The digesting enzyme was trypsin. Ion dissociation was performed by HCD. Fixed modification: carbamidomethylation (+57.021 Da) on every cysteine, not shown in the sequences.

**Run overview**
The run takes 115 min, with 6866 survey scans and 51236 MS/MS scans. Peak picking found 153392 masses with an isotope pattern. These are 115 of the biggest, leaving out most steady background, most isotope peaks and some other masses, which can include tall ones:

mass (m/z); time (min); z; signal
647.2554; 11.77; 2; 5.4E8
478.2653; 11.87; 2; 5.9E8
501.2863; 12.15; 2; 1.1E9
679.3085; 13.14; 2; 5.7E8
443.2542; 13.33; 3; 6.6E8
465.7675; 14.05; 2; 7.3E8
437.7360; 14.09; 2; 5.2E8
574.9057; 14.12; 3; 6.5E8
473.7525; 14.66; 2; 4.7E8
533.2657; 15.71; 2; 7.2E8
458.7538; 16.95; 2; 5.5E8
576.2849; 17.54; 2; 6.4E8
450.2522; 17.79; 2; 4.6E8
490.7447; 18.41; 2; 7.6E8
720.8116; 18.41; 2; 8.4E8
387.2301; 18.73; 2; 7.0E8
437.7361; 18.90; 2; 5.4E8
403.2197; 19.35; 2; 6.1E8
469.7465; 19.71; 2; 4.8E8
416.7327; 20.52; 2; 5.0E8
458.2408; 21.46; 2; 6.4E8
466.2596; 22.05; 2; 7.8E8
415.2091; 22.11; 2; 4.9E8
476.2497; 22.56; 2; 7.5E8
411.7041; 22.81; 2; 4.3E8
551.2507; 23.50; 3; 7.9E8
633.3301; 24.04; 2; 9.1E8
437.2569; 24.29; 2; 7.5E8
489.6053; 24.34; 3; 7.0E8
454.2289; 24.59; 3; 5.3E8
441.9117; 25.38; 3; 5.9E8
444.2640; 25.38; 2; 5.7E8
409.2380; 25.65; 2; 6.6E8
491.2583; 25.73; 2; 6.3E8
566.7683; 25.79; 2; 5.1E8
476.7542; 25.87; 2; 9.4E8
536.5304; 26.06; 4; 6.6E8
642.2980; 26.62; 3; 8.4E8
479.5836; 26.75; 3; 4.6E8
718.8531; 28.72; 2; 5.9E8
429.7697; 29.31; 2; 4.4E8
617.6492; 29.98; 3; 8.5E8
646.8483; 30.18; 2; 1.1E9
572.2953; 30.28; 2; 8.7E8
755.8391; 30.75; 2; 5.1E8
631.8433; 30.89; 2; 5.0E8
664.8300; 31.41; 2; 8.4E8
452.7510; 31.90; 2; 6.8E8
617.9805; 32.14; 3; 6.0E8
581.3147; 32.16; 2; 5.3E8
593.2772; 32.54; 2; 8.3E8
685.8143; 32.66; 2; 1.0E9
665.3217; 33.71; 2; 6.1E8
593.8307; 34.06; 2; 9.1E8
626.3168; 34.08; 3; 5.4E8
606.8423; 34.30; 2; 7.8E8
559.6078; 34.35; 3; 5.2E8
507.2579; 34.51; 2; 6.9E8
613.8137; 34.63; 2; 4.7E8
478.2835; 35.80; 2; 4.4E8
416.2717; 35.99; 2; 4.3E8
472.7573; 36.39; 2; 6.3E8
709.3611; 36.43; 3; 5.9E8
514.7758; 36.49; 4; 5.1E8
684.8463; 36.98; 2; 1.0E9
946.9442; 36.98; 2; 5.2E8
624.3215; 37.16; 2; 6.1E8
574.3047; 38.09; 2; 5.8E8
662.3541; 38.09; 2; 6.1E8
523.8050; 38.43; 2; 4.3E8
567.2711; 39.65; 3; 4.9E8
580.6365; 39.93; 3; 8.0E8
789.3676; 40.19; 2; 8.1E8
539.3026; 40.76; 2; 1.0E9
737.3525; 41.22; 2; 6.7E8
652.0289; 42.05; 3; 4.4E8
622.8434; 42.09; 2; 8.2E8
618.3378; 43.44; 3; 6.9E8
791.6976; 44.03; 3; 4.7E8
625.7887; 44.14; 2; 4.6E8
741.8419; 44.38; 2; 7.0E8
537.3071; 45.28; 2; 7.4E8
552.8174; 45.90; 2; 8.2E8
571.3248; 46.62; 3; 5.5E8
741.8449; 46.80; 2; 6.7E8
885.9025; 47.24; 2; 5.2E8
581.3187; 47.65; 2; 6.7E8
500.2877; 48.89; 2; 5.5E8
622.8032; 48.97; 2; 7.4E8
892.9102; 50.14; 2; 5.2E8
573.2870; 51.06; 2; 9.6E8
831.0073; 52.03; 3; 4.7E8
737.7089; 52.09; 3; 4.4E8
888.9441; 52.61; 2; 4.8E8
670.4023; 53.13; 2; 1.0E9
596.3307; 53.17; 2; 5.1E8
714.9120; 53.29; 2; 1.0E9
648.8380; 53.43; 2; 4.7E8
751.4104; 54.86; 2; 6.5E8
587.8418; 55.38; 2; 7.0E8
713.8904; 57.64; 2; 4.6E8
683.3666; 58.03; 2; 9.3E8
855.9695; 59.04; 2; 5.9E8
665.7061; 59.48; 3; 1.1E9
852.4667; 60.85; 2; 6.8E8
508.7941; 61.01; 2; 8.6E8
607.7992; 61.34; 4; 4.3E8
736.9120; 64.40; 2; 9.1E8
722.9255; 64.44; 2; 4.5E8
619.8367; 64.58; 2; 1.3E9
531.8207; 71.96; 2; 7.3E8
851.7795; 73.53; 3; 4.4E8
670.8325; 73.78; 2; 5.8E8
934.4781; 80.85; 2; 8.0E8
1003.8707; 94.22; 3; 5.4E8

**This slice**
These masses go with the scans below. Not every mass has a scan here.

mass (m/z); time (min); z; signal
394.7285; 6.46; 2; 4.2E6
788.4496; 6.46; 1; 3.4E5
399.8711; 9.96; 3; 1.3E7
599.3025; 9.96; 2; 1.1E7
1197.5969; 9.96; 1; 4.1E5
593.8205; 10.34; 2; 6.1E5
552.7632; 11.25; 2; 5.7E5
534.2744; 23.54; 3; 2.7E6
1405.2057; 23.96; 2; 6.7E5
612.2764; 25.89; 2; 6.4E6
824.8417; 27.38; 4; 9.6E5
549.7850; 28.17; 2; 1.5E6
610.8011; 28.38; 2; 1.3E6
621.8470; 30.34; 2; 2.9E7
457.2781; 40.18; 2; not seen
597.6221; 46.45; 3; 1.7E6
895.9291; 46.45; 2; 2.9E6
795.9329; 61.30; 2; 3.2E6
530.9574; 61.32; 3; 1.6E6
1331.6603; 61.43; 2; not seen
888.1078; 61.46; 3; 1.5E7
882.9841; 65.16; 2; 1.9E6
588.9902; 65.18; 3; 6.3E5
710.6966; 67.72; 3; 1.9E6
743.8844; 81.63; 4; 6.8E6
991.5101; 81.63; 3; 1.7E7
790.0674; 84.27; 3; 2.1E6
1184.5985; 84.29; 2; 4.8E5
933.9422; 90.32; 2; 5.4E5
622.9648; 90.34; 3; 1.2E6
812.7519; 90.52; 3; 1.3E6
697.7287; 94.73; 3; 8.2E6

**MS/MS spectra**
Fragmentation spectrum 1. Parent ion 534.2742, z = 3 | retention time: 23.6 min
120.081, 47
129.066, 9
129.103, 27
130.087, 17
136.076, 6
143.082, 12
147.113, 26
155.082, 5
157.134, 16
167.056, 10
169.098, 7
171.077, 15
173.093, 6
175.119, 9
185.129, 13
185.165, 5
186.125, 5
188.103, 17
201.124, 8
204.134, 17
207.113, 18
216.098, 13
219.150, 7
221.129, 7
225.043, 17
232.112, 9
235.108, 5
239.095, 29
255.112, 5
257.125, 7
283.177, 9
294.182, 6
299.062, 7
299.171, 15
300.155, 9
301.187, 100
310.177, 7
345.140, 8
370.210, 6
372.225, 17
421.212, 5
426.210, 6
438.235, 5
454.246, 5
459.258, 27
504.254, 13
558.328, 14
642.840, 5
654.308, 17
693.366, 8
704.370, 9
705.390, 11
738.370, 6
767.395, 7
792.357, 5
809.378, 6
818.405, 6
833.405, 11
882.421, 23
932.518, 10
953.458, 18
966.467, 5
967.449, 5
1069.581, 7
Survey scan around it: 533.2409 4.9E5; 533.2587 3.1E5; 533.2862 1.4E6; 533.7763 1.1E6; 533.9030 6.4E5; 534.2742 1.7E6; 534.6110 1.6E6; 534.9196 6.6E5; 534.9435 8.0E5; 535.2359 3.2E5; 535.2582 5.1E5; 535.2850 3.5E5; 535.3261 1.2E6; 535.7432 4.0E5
What each peak is: 147.11 -> y(1) | 204.13 -> y(2) | 301.19 -> y(3) | 372.23 -> y(4) | 459.26 -> y(5) | 558.33 -> y(6) | 705.39 -> y(7) | 932.52 -> y(10) | 1069.58 -> y(11) | 642.84 -> y(13)++ | 693.37 -> y(14)++ | 216.10 -> b(2) | 129.10 -> y(1)-H2O | 130.09 -> y(1)-NH3 | 186.13 -> y(2)-H2O | 283.18 -> y(3)-H2O | 221.13 -> y(5)-H2O++ | 188.10 -> a(2) | 155.08 -> int. PG | 169.10 -> int. AP | 120.08 -> imm. F
Proposed peptides:
* NTTSQHGGLFVSAPGK, probability 0.99

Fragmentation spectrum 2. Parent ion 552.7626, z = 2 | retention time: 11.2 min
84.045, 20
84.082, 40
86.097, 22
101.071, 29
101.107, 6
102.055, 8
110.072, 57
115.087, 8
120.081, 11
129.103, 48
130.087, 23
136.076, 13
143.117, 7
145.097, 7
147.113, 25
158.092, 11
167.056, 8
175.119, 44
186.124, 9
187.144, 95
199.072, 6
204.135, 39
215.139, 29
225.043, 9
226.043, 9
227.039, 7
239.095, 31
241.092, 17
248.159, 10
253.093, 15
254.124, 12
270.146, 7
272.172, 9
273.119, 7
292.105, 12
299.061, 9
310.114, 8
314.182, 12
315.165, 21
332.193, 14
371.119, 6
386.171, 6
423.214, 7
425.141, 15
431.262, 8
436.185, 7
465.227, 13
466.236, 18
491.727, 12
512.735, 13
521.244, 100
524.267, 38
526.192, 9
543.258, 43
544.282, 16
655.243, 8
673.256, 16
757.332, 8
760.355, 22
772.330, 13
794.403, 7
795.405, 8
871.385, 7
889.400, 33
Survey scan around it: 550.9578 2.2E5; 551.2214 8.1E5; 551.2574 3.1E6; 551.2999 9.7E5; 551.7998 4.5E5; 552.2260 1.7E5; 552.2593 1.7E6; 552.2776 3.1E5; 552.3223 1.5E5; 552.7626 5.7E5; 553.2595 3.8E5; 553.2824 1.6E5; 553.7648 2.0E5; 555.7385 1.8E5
What each peak is: 147.11 -> y(1) | 204.14 -> y(2) | 332.19 -> y(3) | 431.26 -> y(4) | 794.40 -> y(7) | 466.24 -> y(8)++ | 310.11 -> b(3) | 425.14 -> b(4) | 526.19 -> b(5) | 673.26 -> b(6) | 772.33 -> b(7) | 129.10 -> y(1)-H2O | 130.09 -> y(1)-NH3 | 186.12 -> y(2)-H2O | 314.18 -> y(3)-H2O | 315.17 -> y(3)-NH3 | 292.11 -> b(3)-H2O | 655.24 -> b(6)-H2O | 543.26 -> p-H2O++ | 84.05 -> imm. Q-NH3 | 84.08 -> imm. K-NH3 | 101.07 -> imm. Q | 101.11 -> imm. K | 110.07 -> imm. H | 120.08 -> imm. F | 795.41 -> y(7) 13C
Proposed peptides:
* GDHDTFVQGK selected as M+1, probability 0.99

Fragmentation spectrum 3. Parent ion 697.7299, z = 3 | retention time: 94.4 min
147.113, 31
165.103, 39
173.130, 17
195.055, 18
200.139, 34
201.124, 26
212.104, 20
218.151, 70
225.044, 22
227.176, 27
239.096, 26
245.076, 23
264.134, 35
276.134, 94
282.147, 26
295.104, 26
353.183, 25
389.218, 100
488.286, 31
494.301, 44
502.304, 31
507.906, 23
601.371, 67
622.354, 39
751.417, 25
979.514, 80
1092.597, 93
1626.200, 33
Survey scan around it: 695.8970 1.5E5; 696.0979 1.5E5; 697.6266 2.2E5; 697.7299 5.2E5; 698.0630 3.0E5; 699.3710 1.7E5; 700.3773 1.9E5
What each peak is: 147.11 -> y(1) | 218.15 -> y(2) | 494.30 -> y(4) | 622.35 -> y(5) | 979.51 -> y(8) | 1092.60 -> y(9) | 276.13 -> b(2) | 389.22 -> b(3) | 502.30 -> b(4) | 601.37 -> b(5) | 200.14 -> y(2)-H2O | 201.12 -> y(2)-NH3 | 227.18 -> int. IL | 245.08 -> int. DE
Proposed peptides:
* FQILVPTTVLDELQYIAK, probability 0.99

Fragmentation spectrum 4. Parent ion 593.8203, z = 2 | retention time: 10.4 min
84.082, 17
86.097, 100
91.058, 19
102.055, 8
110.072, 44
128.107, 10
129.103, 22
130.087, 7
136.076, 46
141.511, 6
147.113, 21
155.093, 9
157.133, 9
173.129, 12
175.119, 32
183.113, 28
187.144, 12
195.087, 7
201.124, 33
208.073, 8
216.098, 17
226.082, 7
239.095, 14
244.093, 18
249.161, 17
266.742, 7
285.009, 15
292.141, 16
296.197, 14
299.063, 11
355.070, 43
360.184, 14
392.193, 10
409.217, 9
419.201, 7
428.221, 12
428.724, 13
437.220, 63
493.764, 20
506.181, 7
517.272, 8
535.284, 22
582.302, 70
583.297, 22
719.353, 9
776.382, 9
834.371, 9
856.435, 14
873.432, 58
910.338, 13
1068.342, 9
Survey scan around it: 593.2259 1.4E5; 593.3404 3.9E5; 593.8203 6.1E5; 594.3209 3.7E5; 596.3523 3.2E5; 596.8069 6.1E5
What each peak is: 147.11 -> y(1) | 582.30 -> y(6) | 360.18 -> y(7)++ | 776.38 -> y(8) | 873.43 -> y(9) | 437.22 -> y(9)++ | 493.76 -> y(10)++ | 201.12 -> b(2) | 129.10 -> y(1)-H2O | 130.09 -> y(1)-NH3 | 535.28 -> y(11)-H2O++ | 183.11 -> b(2)-H2O | 296.20 -> b(3)-H2O | 173.13 -> a(2) | 195.09 -> int. GH | 292.14 -> int. PGH | 84.08 -> imm. K-NH3 | 86.10 -> imm. L/I | 110.07 -> imm. H
Proposed peptides:
* VTLPGHPGHGSK, probability 0.99

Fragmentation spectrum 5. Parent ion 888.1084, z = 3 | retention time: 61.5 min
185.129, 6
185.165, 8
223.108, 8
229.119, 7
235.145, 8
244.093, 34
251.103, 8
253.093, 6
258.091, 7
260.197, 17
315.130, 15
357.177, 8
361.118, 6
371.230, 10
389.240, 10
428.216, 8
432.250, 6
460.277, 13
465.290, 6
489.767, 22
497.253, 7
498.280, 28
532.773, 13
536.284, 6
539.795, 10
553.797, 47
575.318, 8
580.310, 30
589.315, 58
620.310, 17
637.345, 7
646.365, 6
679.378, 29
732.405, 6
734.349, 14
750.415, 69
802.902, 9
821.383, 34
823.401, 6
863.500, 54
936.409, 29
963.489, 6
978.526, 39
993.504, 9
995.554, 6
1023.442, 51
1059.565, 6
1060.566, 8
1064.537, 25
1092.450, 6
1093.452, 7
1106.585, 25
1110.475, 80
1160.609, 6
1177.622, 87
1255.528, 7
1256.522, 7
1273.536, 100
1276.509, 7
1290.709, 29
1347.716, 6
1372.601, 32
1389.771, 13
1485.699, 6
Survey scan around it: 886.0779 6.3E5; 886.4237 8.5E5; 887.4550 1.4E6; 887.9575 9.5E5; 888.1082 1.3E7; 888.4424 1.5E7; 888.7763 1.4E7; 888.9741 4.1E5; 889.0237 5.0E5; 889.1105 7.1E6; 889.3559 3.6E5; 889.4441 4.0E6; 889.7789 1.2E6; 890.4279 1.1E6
What each peak is: 260.20 -> y(2) | 389.24 -> y(3) | 460.28 -> y(4) | 620.31 -> y(5) | 734.35 -> y(6) | 821.38 -> y(7) | 936.41 -> y(8) | 1023.44 -> y(9) | 1110.48 -> y(10) | 1273.54 -> y(11) | 1372.60 -> y(12) | 1485.70 -> y(13) | 580.31 -> b(5) | 679.38 -> b(6) | 750.42 -> b(7) | 863.50 -> b(8) | 432.25 -> b(8)++ | 978.53 -> b(9) | 489.77 -> b(9)++ | 1106.59 -> b(10) | 553.80 -> b(10)++ | 1177.62 -> b(11) | 589.32 -> b(11)++ | 1290.71 -> b(12) | 1389.77 -> b(13) | 371.23 -> y(3)-H2O | 1093.45 -> y(10)-NH3 | 1255.53 -> y(11)-H2O | 1256.52 -> y(11)-NH3 | 732.41 -> b(7)-H2O | 637.35 -> b(12)-NH3++ | 185.13 -> int. AI | 223.11 -> int. YS-CO | 229.12 -> int. ID | 244.09 -> int. DQ | 251.10 -> int. YS | 253.09 -> int. HD | 315.13 -> int. DQA | 357.18 -> int. IDQ | 361.12 -> int. CAE | 428.22 -> int. AIDQ
Proposed peptides:
* LTLHDVAIDQALVYSSDSNCAELK, probability 0.99

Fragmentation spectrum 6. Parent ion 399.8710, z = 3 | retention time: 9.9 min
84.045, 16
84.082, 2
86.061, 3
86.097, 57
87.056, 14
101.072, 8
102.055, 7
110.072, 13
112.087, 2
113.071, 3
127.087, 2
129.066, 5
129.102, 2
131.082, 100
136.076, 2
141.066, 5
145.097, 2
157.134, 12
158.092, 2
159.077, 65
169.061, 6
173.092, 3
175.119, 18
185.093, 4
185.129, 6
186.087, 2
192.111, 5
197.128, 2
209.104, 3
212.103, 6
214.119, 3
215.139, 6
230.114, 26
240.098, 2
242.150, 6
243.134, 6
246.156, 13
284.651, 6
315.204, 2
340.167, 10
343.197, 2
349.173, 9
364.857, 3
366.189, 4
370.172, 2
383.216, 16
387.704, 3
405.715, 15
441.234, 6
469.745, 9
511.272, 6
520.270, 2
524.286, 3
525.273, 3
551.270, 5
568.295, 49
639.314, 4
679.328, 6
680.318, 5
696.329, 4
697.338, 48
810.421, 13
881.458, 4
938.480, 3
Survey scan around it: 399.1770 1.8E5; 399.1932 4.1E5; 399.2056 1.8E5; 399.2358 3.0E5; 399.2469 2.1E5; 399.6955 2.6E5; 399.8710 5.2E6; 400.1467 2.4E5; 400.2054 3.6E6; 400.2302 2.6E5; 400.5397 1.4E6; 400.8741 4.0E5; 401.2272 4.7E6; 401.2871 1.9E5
What each peak is: 175.12 -> y(1) | 246.16 -> y(2) | 383.22 -> y(3) | 192.11 -> y(3)++ | 511.27 -> y(4) | 568.30 -> y(5) | 284.65 -> y(5)++ | 697.34 -> y(6) | 349.17 -> y(6)++ | 810.42 -> y(7) | 405.72 -> y(7)++ | 881.46 -> y(8) | 441.23 -> y(8)++ | 938.48 -> y(9) | 469.75 -> y(9)++ | 520.27 -> y(10)++ | 159.08 -> b(2) | 158.09 -> y(1)-NH3 | 366.19 -> y(3)-NH3 | 551.27 -> y(5)-NH3 | 679.33 -> y(6)-H2O | 680.32 -> y(6)-NH3 | 340.17 -> y(6)-H2O++ | 141.07 -> b(2)-H2O | 370.17 -> b(5)-H2O | 131.08 -> a(2) | 129.07 -> int. GA | 145.10 -> int. AT-CO | 157.13 -> int. AL-CO | 173.09 -> int. AT | 185.13 -> int. AL | 186.09 -> int. GQ | 209.10 -> int. HA | 212.10 -> int. ATG-H2O | 215.14 -> int. LE-CO | 230.11 -> int. ATG | 242.15 -> int. GAL | 243.13 -> int. LE | 343.20 -> int. TGAL | 84.05 -> imm. E-H2O | 86.10 -> imm. L/I | 101.07 -> imm. Q | 102.06 -> imm. E | 110.07 -> imm. H | 112.09 -> imm. R-NH3
Proposed peptides:
* SATGALEGQHAR, probability 0.99

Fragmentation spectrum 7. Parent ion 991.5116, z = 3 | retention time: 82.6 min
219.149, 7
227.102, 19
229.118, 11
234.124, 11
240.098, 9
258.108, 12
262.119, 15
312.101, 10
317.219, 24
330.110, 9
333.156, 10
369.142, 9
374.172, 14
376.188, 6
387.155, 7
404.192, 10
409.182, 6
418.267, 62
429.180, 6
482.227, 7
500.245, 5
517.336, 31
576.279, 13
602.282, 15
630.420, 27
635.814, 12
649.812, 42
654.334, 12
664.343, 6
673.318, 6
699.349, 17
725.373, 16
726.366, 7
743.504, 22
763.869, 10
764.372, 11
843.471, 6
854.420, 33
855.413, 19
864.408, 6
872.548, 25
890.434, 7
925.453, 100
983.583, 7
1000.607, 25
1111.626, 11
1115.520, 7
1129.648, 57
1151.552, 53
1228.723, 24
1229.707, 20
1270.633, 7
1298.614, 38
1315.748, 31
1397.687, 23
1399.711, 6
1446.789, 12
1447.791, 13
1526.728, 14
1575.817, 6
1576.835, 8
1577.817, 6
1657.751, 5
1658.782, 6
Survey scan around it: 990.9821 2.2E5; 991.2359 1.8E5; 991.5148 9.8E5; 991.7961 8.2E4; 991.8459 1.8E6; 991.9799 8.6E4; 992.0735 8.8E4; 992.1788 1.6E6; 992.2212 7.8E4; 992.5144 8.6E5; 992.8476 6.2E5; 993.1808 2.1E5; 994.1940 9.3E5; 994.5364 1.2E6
What each peak is: 317.22 -> y(3) | 418.27 -> y(4) | 517.34 -> y(5) | 630.42 -> y(6) | 743.50 -> y(7) | 872.55 -> y(8) | 1000.61 -> y(9) | 1129.65 -> y(10) | 1228.72 -> y(11) | 1315.75 -> y(12) | 1446.79 -> y(13) | 1575.82 -> y(14) | 262.12 -> b(2) | 333.16 -> b(3) | 404.19 -> b(4) | 654.33 -> b(6) | 725.37 -> b(7) | 854.42 -> b(8) | 925.45 -> b(9) | 1151.55 -> b(11) | 576.28 -> b(11)++ | 1298.61 -> b(12) | 649.81 -> b(12)++ | 1397.69 -> b(13) | 699.35 -> b(13)++ | 1526.73 -> b(14) | 763.87 -> b(14)++ | 1115.52 -> b(20)++ | 983.58 -> y(9)-NH3 | 1111.63 -> y(10)-H2O | 234.12 -> a(2) | 227.10 -> int. PE | 229.12 -> int. VE | 240.10 -> int. EQ-H2O | 258.11 -> int. EQ | 374.17 -> int. PEF | 376.19 -> int. EFV | 409.18 -> int. HAEA | 602.28 -> int. PEFVE | 764.37 -> b(14)++ 13C | 1447.79 -> y(13) 13C
Proposed peptides:
* NFAAIHAEAPEFVEMSVEQEILVTGIK, probability 0.99

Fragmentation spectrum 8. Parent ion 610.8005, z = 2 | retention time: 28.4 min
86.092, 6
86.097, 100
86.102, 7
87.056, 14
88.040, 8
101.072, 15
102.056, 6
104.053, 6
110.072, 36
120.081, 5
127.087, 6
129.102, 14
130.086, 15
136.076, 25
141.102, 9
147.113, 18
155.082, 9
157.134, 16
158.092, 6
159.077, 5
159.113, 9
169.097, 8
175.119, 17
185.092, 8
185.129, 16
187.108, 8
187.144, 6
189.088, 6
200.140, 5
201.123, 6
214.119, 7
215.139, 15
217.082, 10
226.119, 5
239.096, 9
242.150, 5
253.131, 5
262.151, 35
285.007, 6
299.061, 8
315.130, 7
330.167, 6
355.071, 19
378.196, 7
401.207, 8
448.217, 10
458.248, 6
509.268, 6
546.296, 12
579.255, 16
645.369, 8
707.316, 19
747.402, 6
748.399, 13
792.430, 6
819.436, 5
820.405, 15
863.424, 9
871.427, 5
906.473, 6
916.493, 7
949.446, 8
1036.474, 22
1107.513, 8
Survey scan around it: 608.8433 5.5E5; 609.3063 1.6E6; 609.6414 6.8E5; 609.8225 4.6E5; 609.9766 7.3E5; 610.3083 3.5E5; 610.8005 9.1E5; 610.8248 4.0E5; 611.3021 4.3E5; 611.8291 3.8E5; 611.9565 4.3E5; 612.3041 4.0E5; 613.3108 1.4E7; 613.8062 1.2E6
What each peak is: 175.12 -> y(1) | 262.15 -> y(2) | 448.22 -> y(4) | 579.26 -> y(5) | 707.32 -> y(6) | 820.41 -> y(7) | 949.45 -> y(8) | 1036.47 -> y(9) | 1107.51 -> y(10) | 185.13 -> b(2) | 401.21 -> b(4) | 158.09 -> y(1)-NH3 | 157.13 -> a(2) | 159.08 -> int. AS | 189.09 -> int. SE-CO | 217.08 -> int. SE | 242.15 -> int. LQ | 330.17 -> int. SEL | 86.10 -> imm. L/I | 88.04 -> imm. D | 101.07 -> imm. Q | 102.06 -> imm. E | 104.05 -> imm. M
Proposed peptides:
* LASELQMADSR, probability 0.99

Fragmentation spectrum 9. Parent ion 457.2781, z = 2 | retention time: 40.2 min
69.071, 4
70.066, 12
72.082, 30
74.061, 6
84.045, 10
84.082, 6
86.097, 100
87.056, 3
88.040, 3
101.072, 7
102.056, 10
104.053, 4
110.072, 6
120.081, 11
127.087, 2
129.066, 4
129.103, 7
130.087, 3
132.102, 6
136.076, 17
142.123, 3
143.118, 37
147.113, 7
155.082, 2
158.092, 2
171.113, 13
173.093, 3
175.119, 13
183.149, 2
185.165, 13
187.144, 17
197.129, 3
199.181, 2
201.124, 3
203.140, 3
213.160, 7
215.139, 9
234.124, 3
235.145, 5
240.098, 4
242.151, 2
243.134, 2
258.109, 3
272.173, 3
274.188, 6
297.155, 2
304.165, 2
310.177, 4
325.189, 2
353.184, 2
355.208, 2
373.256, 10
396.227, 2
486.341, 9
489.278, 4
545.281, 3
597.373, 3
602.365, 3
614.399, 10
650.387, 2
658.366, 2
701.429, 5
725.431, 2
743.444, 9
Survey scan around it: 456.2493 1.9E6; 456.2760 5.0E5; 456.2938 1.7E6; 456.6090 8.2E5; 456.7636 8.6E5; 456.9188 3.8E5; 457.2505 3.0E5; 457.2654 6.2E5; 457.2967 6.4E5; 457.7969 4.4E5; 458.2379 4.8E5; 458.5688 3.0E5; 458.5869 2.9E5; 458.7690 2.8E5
What each peak is: 175.12 -> y(1) | 274.19 -> y(2) | 373.26 -> y(3) | 486.34 -> y(4) | 614.40 -> y(5) | 743.44 -> y(6) | 171.11 -> b(2) | 158.09 -> y(1)-NH3 | 597.37 -> y(5)-NH3 | 725.43 -> y(6)-H2O | 143.12 -> a(2) | 185.17 -> int. IV-CO | 213.16 -> int. IV | 215.14 -> int. LE-CO | 240.10 -> int. EQ-H2O | 242.15 -> int. QI | 243.13 -> int. LE | 258.11 -> int. EQ | 72.08 -> imm. V | 84.05 -> imm. E-H2O | 86.10 -> imm. L/I | 101.07 -> imm. Q | 102.06 -> imm. E
Proposed peptides:
* GLEQIVVR, probability 0.99

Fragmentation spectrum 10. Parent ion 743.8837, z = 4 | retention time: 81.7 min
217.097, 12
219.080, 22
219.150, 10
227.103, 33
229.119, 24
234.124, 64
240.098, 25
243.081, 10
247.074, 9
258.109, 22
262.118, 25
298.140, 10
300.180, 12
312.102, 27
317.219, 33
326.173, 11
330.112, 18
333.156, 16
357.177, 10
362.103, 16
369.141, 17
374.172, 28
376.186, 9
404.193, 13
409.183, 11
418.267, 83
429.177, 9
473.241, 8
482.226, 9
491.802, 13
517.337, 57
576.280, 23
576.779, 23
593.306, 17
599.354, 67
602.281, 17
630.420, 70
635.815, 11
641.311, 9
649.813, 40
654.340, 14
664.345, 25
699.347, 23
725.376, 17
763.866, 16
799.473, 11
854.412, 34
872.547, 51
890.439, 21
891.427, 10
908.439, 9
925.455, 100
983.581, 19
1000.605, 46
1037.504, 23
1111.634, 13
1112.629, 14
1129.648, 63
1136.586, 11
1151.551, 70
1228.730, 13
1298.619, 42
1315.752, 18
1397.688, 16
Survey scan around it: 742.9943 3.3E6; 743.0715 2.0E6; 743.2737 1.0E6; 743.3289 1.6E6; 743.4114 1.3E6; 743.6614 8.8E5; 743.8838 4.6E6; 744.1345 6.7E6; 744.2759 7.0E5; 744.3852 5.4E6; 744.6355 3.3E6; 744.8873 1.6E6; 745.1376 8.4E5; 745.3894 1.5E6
Same neutral mass as scan 7, at another charge. Shared peaks include scan 7's y(3), y(4), y(5), y(6), y(8), y(9), y(10) and y(12).
What each peak is: 317.22 -> y(3) | 418.27 -> y(4) | 517.34 -> y(5) | 630.42 -> y(6) | 872.55 -> y(8) | 1000.61 -> y(9) | 1129.65 -> y(10) | 1315.75 -> y(12) | 262.12 -> b(2) | 333.16 -> b(3) | 404.19 -> b(4) | 654.34 -> b(6) | 725.38 -> b(7) | 854.41 -> b(8) | 925.46 -> b(9) | 1151.55 -> b(11) | 576.28 -> b(11)++ | 1298.62 -> b(12) | 649.81 -> b(12)++ | 1397.69 -> b(13) | 699.35 -> b(13)++ | 763.87 -> b(14)++ | 983.58 -> y(9)-NH3 | 491.80 -> y(9)-H2O++ | 1111.63 -> y(10)-H2O | 1112.63 -> y(10)-NH3 | 234.12 -> a(2) | 219.08 -> int. MS | 227.10 -> int. PE | 229.12 -> int. VE | 240.10 -> int. EQ-H2O | 258.11 -> int. EQ | 298.14 -> int. EAP | 357.18 -> int. VEQ | 374.17 -> int. PEF | 376.19 -> int. EFV | 409.18 -> int. HAEA | 473.24 -> int. PEFV | 602.28 -> int. PEFVE | 576.78 -> b(11)++ 13C
Proposed peptides:
* NFAAIHAEAPEFVEMSVEQEILVTGIK, probability 0.99

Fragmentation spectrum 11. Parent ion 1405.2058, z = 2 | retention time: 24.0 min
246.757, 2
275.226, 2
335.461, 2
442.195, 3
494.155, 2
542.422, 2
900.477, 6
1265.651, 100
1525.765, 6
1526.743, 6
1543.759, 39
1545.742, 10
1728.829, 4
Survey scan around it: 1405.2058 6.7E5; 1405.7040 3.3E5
What each peak is: -
Proposed peptides: no peptide assigned

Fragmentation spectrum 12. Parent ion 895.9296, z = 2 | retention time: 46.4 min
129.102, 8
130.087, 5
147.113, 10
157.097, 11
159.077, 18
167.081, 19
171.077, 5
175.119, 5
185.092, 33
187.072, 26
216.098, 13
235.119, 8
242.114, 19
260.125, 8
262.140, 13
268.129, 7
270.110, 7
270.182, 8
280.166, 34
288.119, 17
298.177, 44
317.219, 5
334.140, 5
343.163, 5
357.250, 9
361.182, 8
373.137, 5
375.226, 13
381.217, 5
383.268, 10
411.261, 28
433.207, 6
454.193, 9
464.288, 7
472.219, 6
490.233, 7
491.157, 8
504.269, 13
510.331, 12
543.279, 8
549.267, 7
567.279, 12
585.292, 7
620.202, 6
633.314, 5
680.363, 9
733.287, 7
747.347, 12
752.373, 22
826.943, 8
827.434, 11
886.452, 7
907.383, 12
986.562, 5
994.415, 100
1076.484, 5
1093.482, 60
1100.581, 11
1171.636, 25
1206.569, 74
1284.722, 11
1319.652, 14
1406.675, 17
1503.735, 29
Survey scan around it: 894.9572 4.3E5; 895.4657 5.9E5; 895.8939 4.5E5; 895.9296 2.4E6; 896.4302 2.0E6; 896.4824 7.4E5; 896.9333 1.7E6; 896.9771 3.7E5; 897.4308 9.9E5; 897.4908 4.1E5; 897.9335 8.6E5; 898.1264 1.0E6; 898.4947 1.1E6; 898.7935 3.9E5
What each peak is: 147.11 -> y(1) | 262.14 -> y(2) | 375.23 -> y(3) | 504.27 -> y(4) | 633.31 -> y(5) | 747.35 -> y(6) | 907.38 -> y(7) | 994.42 -> y(8) | 1093.48 -> y(9) | 1206.57 -> y(10) | 1319.65 -> y(11) | 1406.68 -> y(12) | 1503.74 -> y(13) | 752.37 -> y(13)++ | 187.07 -> b(2) | 288.12 -> b(3) | 585.29 -> b(6) | 129.10 -> y(1)-H2O | 130.09 -> y(1)-NH3 | 270.11 -> b(3)-H2O | 454.19 -> b(5)-H2O | 567.28 -> b(6)-H2O | 680.36 -> b(7)-H2O | 159.08 -> a(2) | 260.13 -> a(3) | 157.10 -> int. PS-CO | 167.08 -> int. PS-H2O | 185.09 -> int. PS | 280.17 -> int. PSI-H2O | 298.18 -> int. PSI | 373.14 -> int. NEE | 411.26 -> int. PSIL | 491.16 -> int. SCNE | 510.33 -> int. PSILV
Proposed peptides:
* DATPSILVSCNEELDK, probability 0.99

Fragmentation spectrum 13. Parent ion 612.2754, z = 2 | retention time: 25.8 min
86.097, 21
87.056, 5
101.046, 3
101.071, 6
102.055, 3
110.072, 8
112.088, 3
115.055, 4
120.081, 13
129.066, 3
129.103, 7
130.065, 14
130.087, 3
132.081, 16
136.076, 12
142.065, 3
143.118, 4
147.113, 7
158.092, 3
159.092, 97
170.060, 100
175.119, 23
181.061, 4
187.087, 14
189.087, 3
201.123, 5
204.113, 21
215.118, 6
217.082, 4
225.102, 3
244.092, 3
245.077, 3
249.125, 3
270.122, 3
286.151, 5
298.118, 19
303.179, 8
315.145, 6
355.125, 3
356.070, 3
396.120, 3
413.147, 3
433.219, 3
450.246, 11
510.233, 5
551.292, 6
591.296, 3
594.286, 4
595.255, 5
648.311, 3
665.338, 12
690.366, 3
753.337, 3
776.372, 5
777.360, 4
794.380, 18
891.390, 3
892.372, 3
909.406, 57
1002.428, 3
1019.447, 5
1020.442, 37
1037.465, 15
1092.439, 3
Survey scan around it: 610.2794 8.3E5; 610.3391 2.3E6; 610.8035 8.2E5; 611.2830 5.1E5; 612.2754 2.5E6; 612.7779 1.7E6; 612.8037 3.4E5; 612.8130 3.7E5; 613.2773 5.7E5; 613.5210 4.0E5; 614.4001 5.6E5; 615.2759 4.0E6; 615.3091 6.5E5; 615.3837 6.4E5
What each peak is: 175.12 -> y(1) | 303.18 -> y(2) | 450.25 -> y(3) | 551.29 -> y(4) | 665.34 -> y(5) | 794.38 -> y(6) | 909.41 -> y(7) | 1037.47 -> y(8) | 315.15 -> b(2) | 158.09 -> y(1)-NH3 | 286.15 -> y(2)-NH3 | 433.22 -> y(3)-NH3 | 648.31 -> y(5)-NH3 | 776.37 -> y(6)-H2O | 777.36 -> y(6)-NH3 | 891.39 -> y(7)-H2O | 892.37 -> y(7)-NH3 | 1019.45 -> y(8)-H2O | 1020.44 -> y(8)-NH3 | 510.23 -> y(8)-H2O++ | 298.12 -> b(2)-NH3 | 413.15 -> b(3)-NH3 | 217.08 -> int. DE-CO | 244.09 -> int. QD | 245.08 -> int. DE | 249.13 -> int. TF | 87.06 -> imm. N | 101.07 -> imm. Q | 102.06 -> imm. E | 112.09 -> imm. R-NH3 | 120.08 -> imm. F | 159.09 -> imm. W
Proposed peptides:
* WQDENTFQR, probability 0.99

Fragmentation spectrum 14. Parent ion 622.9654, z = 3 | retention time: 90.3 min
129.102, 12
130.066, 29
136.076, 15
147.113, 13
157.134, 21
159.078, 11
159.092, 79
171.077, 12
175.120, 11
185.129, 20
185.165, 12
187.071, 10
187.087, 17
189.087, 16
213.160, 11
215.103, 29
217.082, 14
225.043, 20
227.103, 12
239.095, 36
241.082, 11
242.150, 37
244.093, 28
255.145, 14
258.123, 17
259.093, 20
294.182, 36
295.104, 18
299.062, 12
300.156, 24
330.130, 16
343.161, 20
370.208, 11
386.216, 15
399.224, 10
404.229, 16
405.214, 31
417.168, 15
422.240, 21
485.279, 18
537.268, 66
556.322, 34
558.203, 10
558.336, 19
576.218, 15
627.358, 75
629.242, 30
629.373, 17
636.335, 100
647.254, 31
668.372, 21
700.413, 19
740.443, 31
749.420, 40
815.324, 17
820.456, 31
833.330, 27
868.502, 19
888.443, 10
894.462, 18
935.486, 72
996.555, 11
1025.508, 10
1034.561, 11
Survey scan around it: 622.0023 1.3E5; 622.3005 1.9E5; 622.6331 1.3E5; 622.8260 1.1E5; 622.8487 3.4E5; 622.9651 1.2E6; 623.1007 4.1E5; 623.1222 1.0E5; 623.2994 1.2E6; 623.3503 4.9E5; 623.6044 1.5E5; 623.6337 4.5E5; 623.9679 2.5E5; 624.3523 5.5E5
What each peak is: 147.11 -> y(1) | 294.18 -> y(2) | 422.24 -> y(3) | 537.27 -> y(4) | 636.34 -> y(5) | 749.42 -> y(6) | 820.46 -> y(7) | 935.49 -> y(8) | 1034.56 -> y(9) | 189.09 -> b(2) | 576.22 -> b(5) | 647.25 -> b(6) | 833.33 -> b(7) | 129.10 -> y(1)-H2O | 404.23 -> y(3)-H2O | 405.21 -> y(3)-NH3 | 171.08 -> b(2)-H2O | 558.20 -> b(5)-H2O | 629.24 -> b(6)-H2O | 815.32 -> b(7)-H2O | 159.08 -> int. DA-CO | 185.17 -> int. IV-CO | 187.07 -> int. DA | 213.16 -> int. IV | 215.10 -> int. VD | 217.08 -> int. SE | 241.08 -> int. EE-H2O | 244.09 -> int. DQ | 258.12 -> int. AW | 259.09 -> int. EE | 300.16 -> int. DAI | 330.13 -> int. EEA | 343.16 -> int. VDQ | 399.22 -> int. VDAI | 159.09 -> imm. W
Proposed peptides:
* TSEEEAWVDAIVDQFK, probability 0.99
Likely also present: ALIQQNPEMLAAVLQQLAAVNPR [z=4] - 175.12 -> y(1) | 185.13 -> b(2) | 386.22 -> y(3) | 556.32 -> y(5) | 627.36 -> y(6) | 668.37 -> b(6) | 740.44 -> y(7) | 868.50 -> y(8) | 996.56 -> y(9) | 1025.51 -> b(9)

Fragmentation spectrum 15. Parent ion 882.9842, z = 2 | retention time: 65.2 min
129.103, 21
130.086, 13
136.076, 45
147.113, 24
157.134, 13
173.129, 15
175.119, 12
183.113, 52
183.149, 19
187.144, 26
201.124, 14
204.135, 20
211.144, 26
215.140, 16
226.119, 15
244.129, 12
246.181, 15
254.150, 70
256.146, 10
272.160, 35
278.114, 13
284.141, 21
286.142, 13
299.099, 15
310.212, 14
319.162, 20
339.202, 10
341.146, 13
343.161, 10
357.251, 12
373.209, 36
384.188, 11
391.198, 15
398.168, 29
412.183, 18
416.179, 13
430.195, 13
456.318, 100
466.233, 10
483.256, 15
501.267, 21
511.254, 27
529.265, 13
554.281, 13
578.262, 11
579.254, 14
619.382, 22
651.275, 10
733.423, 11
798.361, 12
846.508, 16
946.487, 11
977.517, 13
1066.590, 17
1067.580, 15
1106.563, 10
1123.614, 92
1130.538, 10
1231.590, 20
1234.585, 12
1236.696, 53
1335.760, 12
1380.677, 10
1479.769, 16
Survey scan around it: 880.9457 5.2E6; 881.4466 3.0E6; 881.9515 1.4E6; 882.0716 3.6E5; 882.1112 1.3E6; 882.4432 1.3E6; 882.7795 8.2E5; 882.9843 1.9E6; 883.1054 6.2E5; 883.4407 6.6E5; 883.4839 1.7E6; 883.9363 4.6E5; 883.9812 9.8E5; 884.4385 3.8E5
What each peak is: 147.11 -> y(1) | 246.18 -> y(2) | 456.32 -> y(4) | 619.38 -> y(5) | 733.42 -> y(6) | 846.51 -> y(7) | 1066.59 -> y(9) | 1123.61 -> y(10) | 1236.70 -> y(11) | 1335.76 -> y(12) | 286.14 -> b(3) | 343.16 -> b(4) | 430.20 -> b(5) | 529.27 -> b(6) | 129.10 -> y(1)-H2O | 130.09 -> y(1)-NH3 | 412.18 -> b(5)-H2O | 511.25 -> b(6)-H2O | 501.27 -> a(6) | 226.12 -> int. GSV-H2O | 244.13 -> int. GSV | 278.11 -> int. GGY | 310.21 -> int. PLV | 391.20 -> int. YLN | 136.08 -> imm. Y
Proposed peptides:
* IGDGSVIGGYLNYPLVK, probability 0.99

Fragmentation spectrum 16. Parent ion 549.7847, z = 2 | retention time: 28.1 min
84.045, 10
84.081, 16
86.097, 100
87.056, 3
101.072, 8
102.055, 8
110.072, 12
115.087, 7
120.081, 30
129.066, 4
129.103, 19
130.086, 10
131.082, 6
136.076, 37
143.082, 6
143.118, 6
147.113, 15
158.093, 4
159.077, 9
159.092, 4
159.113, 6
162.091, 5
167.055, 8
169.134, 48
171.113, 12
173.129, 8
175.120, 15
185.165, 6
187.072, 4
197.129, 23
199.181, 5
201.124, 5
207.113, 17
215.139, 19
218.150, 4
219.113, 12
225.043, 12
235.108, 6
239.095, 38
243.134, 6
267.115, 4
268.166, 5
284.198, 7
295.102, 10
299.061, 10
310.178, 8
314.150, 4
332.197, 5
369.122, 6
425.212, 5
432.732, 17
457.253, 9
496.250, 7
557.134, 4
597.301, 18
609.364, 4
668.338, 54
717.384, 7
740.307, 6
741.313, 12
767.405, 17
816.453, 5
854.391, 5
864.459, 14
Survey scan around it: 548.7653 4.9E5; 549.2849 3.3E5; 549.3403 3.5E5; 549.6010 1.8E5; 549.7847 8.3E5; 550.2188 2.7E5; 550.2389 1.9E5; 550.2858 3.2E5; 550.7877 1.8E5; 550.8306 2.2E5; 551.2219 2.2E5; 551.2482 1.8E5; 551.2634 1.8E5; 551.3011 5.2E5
What each peak is: 175.12 -> y(1) | 425.21 -> y(3) | 496.25 -> y(4) | 597.30 -> y(5) | 668.34 -> y(6) | 767.41 -> y(7) | 864.46 -> y(8) | 432.73 -> y(8)++ | 235.11 -> b(2) | 158.09 -> y(1)-NH3 | 314.15 -> b(3)-H2O | 207.11 -> a(2) | 268.17 -> int. PVA | 120.08 -> imm. F | 136.08 -> imm. Y
Proposed peptides:
* FSPVATASYR, probability 0.99

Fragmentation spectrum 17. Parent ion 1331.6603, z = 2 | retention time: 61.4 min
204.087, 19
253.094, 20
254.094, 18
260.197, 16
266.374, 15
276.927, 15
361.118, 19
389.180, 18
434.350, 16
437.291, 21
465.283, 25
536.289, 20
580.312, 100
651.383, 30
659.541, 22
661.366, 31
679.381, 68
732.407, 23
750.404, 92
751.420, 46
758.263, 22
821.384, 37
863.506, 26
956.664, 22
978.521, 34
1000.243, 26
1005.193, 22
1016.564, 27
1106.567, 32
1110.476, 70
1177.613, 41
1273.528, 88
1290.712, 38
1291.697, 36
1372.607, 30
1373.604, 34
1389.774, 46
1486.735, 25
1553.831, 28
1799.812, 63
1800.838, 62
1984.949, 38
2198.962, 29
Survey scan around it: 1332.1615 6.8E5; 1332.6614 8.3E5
Same neutral mass as scan 5, at another charge and at about the same time. Shared peaks include scan 5's b(11), b(12), b(13), y(2), y(7), y(10), y(11) and y(12).
What each peak is: 260.20 -> y(2) | 821.38 -> y(7) | 1110.48 -> y(10) | 1273.53 -> y(11) | 1372.61 -> y(12) | 1799.81 -> y(16) | 465.28 -> b(4) | 580.31 -> b(5) | 679.38 -> b(6) | 750.40 -> b(7) | 863.51 -> b(8) | 978.52 -> b(9) | 1106.57 -> b(10) | 1177.61 -> b(11) | 1290.71 -> b(12) | 1389.77 -> b(13) | 661.37 -> b(6)-H2O | 732.41 -> b(7)-H2O | 437.29 -> a(4) | 651.38 -> a(6) | 253.09 -> int. HD | 361.12 -> int. CAE | 1373.60 -> y(12) 13C
Proposed peptides:
* LTLHDVAIDQALVYSSDSNCAELK, probability 0.99

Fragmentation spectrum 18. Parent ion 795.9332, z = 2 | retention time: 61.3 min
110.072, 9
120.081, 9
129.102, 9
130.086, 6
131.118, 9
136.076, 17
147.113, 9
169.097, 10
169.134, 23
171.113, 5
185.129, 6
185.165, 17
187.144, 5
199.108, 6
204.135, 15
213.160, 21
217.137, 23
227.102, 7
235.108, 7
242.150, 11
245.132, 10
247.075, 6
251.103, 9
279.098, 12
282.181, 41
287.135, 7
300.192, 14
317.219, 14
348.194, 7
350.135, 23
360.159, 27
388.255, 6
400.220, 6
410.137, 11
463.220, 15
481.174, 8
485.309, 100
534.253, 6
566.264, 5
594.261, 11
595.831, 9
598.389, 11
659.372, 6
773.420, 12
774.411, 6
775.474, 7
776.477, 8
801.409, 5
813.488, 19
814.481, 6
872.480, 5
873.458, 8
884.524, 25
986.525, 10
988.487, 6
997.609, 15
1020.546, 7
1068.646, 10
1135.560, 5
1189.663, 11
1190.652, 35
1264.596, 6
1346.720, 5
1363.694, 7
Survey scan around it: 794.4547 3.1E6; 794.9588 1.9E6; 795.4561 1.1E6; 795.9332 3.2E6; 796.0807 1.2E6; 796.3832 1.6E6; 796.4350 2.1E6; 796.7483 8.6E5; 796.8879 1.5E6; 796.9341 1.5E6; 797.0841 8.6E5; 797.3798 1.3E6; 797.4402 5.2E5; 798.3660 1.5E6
What each peak is: 147.11 -> y(1) | 204.14 -> y(2) | 317.22 -> y(3) | 388.26 -> y(4) | 485.31 -> y(5) | 598.39 -> y(6) | 813.49 -> y(8) | 884.52 -> y(9) | 997.61 -> y(10) | 1068.65 -> y(11) | 1346.72 -> y(13) | 245.13 -> b(2) | 360.16 -> b(3) | 594.26 -> b(5) | 129.10 -> y(1)-H2O | 130.09 -> y(1)-NH3 | 300.19 -> y(3)-NH3 | 217.14 -> a(2) | 566.26 -> a(5) | 169.10 -> int. PA | 171.11 -> int. LG | 185.13 -> int. AI | 235.11 -> int. YA | 247.08 -> int. MD | 251.10 -> int. DY-CO | 279.10 -> int. DY | 282.18 -> int. IPA | 287.14 -> int. ASQ | 348.19 -> int. YAI | 350.14 -> int. DYA | 400.22 -> int. IASQ | 410.14 -> int. MDY | 463.22 -> int. DYAI | 481.17 -> int. MDYA | 136.08 -> imm. Y
Proposed peptides:
* LMDYAIASQIPALGK, probability 0.99
Likely also present: LQESEVHSIYTLNVNGQEVVK [z=3] - 242.15 -> b(2) | 659.37 -> y(6) | 773.42 -> y(7) | 872.48 -> y(8) | 986.53 -> y(9)

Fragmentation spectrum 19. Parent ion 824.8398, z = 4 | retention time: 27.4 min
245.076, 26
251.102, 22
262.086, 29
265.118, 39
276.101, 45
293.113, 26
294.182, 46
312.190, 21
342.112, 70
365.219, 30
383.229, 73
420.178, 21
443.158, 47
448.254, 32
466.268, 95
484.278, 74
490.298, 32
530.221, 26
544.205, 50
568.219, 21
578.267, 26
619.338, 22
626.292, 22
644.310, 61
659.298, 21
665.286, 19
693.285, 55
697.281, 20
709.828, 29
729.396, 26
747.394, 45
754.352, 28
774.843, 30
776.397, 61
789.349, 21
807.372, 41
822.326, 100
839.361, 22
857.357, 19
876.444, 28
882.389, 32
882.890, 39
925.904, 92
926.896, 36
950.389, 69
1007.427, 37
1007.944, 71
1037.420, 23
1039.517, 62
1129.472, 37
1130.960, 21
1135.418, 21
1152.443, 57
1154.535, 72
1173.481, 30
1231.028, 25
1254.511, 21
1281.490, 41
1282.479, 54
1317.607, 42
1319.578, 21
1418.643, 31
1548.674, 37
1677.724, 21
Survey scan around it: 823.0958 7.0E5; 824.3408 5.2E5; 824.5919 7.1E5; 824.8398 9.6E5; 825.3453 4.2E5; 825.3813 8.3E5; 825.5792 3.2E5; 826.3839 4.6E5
What each peak is: 490.30 -> y(4) | 619.34 -> y(5) | 747.39 -> y(6) | 876.44 -> y(7) | 1039.52 -> y(8) | 1154.54 -> y(9) | 1317.61 -> y(10) | 659.30 -> y(10)++ | 1418.64 -> y(11) | 709.83 -> y(11)++ | 882.39 -> y(14)++ | 925.90 -> y(15)++ | 1007.43 -> y(16)++ | 1129.47 -> y(18)++ | 293.11 -> b(2) | 693.29 -> b(5) | 822.33 -> b(6) | 950.39 -> b(7) | 1037.42 -> b(8) | 1152.44 -> b(9) | 1281.49 -> b(10) | 729.40 -> y(6)-H2O | 1135.42 -> b(9)-NH3 | 568.22 -> b(9)-NH3++ | 265.12 -> a(2) | 665.29 -> a(5) | 245.08 -> int. DE | 251.10 -> int. YS | 530.22 -> int. ERDE | 882.89 -> y(14)++ 13C
Proposed peptides:
* YERDEEQSDEYSSEETYDYEQENTKK selected as M+2, probability 0.99

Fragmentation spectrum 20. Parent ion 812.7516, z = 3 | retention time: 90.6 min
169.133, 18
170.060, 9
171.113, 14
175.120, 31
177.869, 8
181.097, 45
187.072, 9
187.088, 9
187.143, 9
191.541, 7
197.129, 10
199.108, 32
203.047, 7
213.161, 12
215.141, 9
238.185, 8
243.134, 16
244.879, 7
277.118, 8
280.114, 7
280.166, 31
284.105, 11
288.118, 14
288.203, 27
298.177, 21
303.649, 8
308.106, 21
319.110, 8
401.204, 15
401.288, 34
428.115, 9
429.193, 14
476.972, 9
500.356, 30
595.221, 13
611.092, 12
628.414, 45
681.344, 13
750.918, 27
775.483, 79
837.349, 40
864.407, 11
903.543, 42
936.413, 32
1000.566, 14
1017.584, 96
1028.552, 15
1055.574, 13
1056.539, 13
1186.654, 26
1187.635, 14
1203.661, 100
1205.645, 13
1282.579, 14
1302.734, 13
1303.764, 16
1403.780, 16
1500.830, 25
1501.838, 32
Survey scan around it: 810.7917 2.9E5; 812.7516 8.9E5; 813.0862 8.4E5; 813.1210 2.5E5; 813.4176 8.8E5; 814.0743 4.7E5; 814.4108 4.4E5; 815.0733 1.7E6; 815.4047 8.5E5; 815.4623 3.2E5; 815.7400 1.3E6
What each peak is: 175.12 -> y(1) | 288.20 -> y(2) | 401.29 -> y(3) | 500.36 -> y(4) | 628.41 -> y(5) | 775.48 -> y(6) | 903.54 -> y(7) | 1017.58 -> y(8) | 1203.66 -> y(9) | 1302.73 -> y(10) | 1403.78 -> y(11) | 1500.83 -> y(12) | 750.92 -> y(12)++ | 308.11 -> b(2) | 595.22 -> b(5) | 837.35 -> b(7) | 936.41 -> b(8) | 1000.57 -> y(8)-NH3 | 280.11 -> a(2) | 169.13 -> int. VP-CO | 171.11 -> int. PT-CO | 181.10 -> int. PT-H2O | 187.07 -> int. GE | 197.13 -> int. VP | 199.11 -> int. PT | 213.16 -> int. VL | 215.14 -> int. EL-CO | 243.13 -> int. EL | 280.17 -> int. VPT-H2O | 288.12 -> int. TGE | 298.18 -> int. VPT | 319.11 -> int. CTG | 401.20 -> int. TGEL | 1501.84 -> y(12) 13C
Proposed peptides:
* FCTGELEVPTVWNQFQVLLR, probability 0.99

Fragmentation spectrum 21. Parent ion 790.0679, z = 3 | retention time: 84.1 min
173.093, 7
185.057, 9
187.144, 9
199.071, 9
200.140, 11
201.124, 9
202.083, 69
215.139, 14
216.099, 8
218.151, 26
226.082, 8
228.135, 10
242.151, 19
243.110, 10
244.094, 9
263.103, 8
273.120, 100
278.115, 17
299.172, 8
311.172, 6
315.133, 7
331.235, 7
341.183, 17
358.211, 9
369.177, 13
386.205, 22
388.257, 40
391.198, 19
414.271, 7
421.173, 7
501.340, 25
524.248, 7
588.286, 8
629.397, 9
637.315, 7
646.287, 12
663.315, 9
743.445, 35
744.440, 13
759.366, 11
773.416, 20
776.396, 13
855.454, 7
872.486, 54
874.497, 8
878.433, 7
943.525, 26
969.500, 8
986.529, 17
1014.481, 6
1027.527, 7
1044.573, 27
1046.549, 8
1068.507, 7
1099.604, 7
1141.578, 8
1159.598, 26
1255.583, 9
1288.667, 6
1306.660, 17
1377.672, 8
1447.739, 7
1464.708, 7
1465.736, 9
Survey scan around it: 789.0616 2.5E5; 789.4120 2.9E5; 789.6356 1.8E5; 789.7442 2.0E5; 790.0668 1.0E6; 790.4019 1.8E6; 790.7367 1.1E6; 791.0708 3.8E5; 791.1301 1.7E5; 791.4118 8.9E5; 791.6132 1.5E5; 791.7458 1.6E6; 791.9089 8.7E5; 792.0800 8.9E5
What each peak is: 218.15 -> y(2) | 331.24 -> y(3) | 388.26 -> y(4) | 501.34 -> y(5) | 629.40 -> y(6) | 743.45 -> y(7) | 872.49 -> y(8) | 943.53 -> y(9) | 1044.57 -> y(10) | 1159.60 -> y(11) | 1306.66 -> y(12) | 202.08 -> b(2) | 273.12 -> b(3) | 386.21 -> b(4) | 663.32 -> b(6) | 776.40 -> b(7) | 200.14 -> y(2)-H2O | 201.12 -> y(2)-NH3 | 855.45 -> y(8)-NH3 | 1141.58 -> y(11)-H2O | 1288.67 -> y(12)-H2O | 185.06 -> b(2)-NH3 | 369.18 -> b(4)-NH3 | 646.29 -> b(6)-NH3 | 759.37 -> b(7)-NH3 | 358.21 -> a(4) | 173.09 -> int. TA | 216.10 -> int. QS | 226.08 -> int. EN-H2O | 228.14 -> int. NL | 242.15 -> int. LQ | 243.11 -> int. NQ | 244.09 -> int. EN | 263.10 -> int. FD | 278.12 -> int. YN | 299.17 -> int. NAL | 315.13 -> int. AEN | 391.20 -> int. LYN | 421.17 -> int. SAFD
Proposed peptides:
* SNALYNLQSAFDTAENQLGLAK, probability 0.99

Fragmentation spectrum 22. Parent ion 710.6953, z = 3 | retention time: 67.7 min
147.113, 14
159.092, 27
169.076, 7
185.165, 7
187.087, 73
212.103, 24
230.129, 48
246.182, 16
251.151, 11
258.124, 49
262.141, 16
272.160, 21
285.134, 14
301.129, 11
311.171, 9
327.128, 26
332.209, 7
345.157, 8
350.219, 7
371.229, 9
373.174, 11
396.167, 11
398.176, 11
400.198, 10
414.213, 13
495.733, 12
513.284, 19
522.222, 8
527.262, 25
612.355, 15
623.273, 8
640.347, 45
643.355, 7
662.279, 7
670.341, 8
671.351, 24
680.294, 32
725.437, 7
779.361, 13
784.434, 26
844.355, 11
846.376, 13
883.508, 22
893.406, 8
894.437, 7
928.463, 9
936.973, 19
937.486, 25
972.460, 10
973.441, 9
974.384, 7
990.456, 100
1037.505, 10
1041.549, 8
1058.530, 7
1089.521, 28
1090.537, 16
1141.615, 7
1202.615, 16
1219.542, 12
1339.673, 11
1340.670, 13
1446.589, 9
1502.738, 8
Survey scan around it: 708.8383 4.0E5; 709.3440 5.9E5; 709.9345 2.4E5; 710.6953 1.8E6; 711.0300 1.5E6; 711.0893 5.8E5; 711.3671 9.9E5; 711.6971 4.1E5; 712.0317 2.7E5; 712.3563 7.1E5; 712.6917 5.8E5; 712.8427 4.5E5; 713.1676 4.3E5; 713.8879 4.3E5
What each peak is: 147.11 -> y(1) | 262.14 -> y(2) | 522.22 -> y(4) | 623.27 -> y(5) | 680.29 -> y(6) | 779.36 -> y(7) | 893.41 -> y(8) | 990.46 -> y(9) | 495.73 -> y(9)++ | 1089.52 -> y(10) | 1202.62 -> y(11) | 1339.67 -> y(12) | 670.34 -> y(12)++ | 1502.74 -> y(13) | 936.97 -> y(17)++ | 258.12 -> b(2) | 345.16 -> b(3) | 928.46 -> b(8) | 1041.55 -> b(9) | 373.17 -> y(3)-H2O | 187.09 -> y(3)-H2O++ | 662.28 -> y(6)-H2O | 972.46 -> y(9)-H2O | 973.44 -> y(9)-NH3 | 230.13 -> a(2) | 212.10 -> int. PN | 251.15 -> int. HL | 272.16 -> int. SAI | 301.13 -> int. YH | 311.17 -> int. VPN | 350.22 -> int. HLV | 371.23 -> int. SAIV | 400.20 -> int. VYH | 414.21 -> int. YHL | 513.28 -> int. IVYH | 159.09 -> imm. W | 1340.67 -> y(12) 13C
Proposed peptides:
* AWSAIVYHLVPNVGTMEDK, probability 0.99

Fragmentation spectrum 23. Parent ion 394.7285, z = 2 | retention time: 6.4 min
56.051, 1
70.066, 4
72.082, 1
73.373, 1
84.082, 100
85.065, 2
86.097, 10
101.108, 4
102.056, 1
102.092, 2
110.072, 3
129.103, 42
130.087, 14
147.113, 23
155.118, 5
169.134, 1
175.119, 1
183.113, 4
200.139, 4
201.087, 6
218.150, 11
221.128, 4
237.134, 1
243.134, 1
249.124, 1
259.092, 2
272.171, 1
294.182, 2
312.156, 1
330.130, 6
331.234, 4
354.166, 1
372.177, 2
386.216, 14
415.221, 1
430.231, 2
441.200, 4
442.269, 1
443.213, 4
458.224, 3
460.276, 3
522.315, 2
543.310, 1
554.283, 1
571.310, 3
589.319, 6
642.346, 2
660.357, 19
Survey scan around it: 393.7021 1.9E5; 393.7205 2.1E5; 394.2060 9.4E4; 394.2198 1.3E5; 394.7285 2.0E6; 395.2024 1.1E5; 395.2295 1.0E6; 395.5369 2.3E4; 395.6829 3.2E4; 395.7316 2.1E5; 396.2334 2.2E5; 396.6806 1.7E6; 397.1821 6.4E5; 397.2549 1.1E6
What each peak is: 147.11 -> y(1) | 218.15 -> y(2) | 331.23 -> y(3) | 460.28 -> y(4) | 589.32 -> y(5) | 660.36 -> y(6) | 200.14 -> b(2) | 458.22 -> b(4) | 571.31 -> b(5) | 642.35 -> b(6) | 129.10 -> y(1)-H2O | 130.09 -> y(1)-NH3 | 442.27 -> y(4)-H2O | 183.11 -> b(2)-NH3 | 312.16 -> b(3)-NH3 | 441.20 -> b(4)-NH3 | 554.28 -> b(5)-NH3 | 101.11 -> a(1) | 430.23 -> a(4) | 386.22 -> p-NH3++ | 330.13 -> int. AEE | 354.17 -> int. EEL-H2O | 372.18 -> int. EEL | 443.21 -> int. AEEL | 84.08 -> imm. K-NH3 | 86.10 -> imm. L/I | 102.06 -> imm. E
Proposed peptides:
* KAEELAK, probability 0.99

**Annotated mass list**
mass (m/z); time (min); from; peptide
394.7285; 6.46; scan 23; KAEELAK
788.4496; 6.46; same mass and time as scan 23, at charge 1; KAEELAK
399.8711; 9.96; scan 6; SATGALEGQHAR
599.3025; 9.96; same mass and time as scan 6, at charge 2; SATGALEGQHAR
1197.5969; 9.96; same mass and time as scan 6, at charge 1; SATGALEGQHAR
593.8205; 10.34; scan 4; VTLPGHPGHGSK
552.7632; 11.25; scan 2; GDHDTFVQGK selected as M+1
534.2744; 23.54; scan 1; NTTSQHGGLFVSAPGK
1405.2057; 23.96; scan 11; unlabelled
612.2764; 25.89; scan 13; WQDENTFQR
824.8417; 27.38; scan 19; YERDEEQSDEYSSEETYDYEQENTKK selected as M+2
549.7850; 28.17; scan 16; FSPVATASYR
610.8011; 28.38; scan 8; LASELQMADSR
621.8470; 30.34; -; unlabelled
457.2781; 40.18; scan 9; GLEQIVVR
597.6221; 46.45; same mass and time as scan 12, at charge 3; DATPSILVSCNEELDK
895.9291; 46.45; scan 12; DATPSILVSCNEELDK
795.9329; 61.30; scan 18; LMDYAIASQIPALGK
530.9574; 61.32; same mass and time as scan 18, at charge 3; LMDYAIASQIPALGK
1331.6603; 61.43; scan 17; LTLHDVAIDQALVYSSDSNCAELK
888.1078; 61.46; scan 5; LTLHDVAIDQALVYSSDSNCAELK
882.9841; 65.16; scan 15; IGDGSVIGGYLNYPLVK
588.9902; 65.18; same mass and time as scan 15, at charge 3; IGDGSVIGGYLNYPLVK
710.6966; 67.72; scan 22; AWSAIVYHLVPNVGTMEDK
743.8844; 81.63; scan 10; NFAAIHAEAPEFVEMSVEQEILVTGIK
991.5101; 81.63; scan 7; NFAAIHAEAPEFVEMSVEQEILVTGIK
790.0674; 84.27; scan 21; SNALYNLQSAFDTAENQLGLAK
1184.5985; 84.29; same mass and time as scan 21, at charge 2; SNALYNLQSAFDTAENQLGLAK
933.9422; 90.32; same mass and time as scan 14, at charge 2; TSEEEAWVDAIVDQFK
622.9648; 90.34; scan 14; TSEEEAWVDAIVDQFK
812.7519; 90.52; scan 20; FCTGELEVPTVWNQFQVLLR
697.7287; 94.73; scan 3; FQILVPTTVLDELQYIAK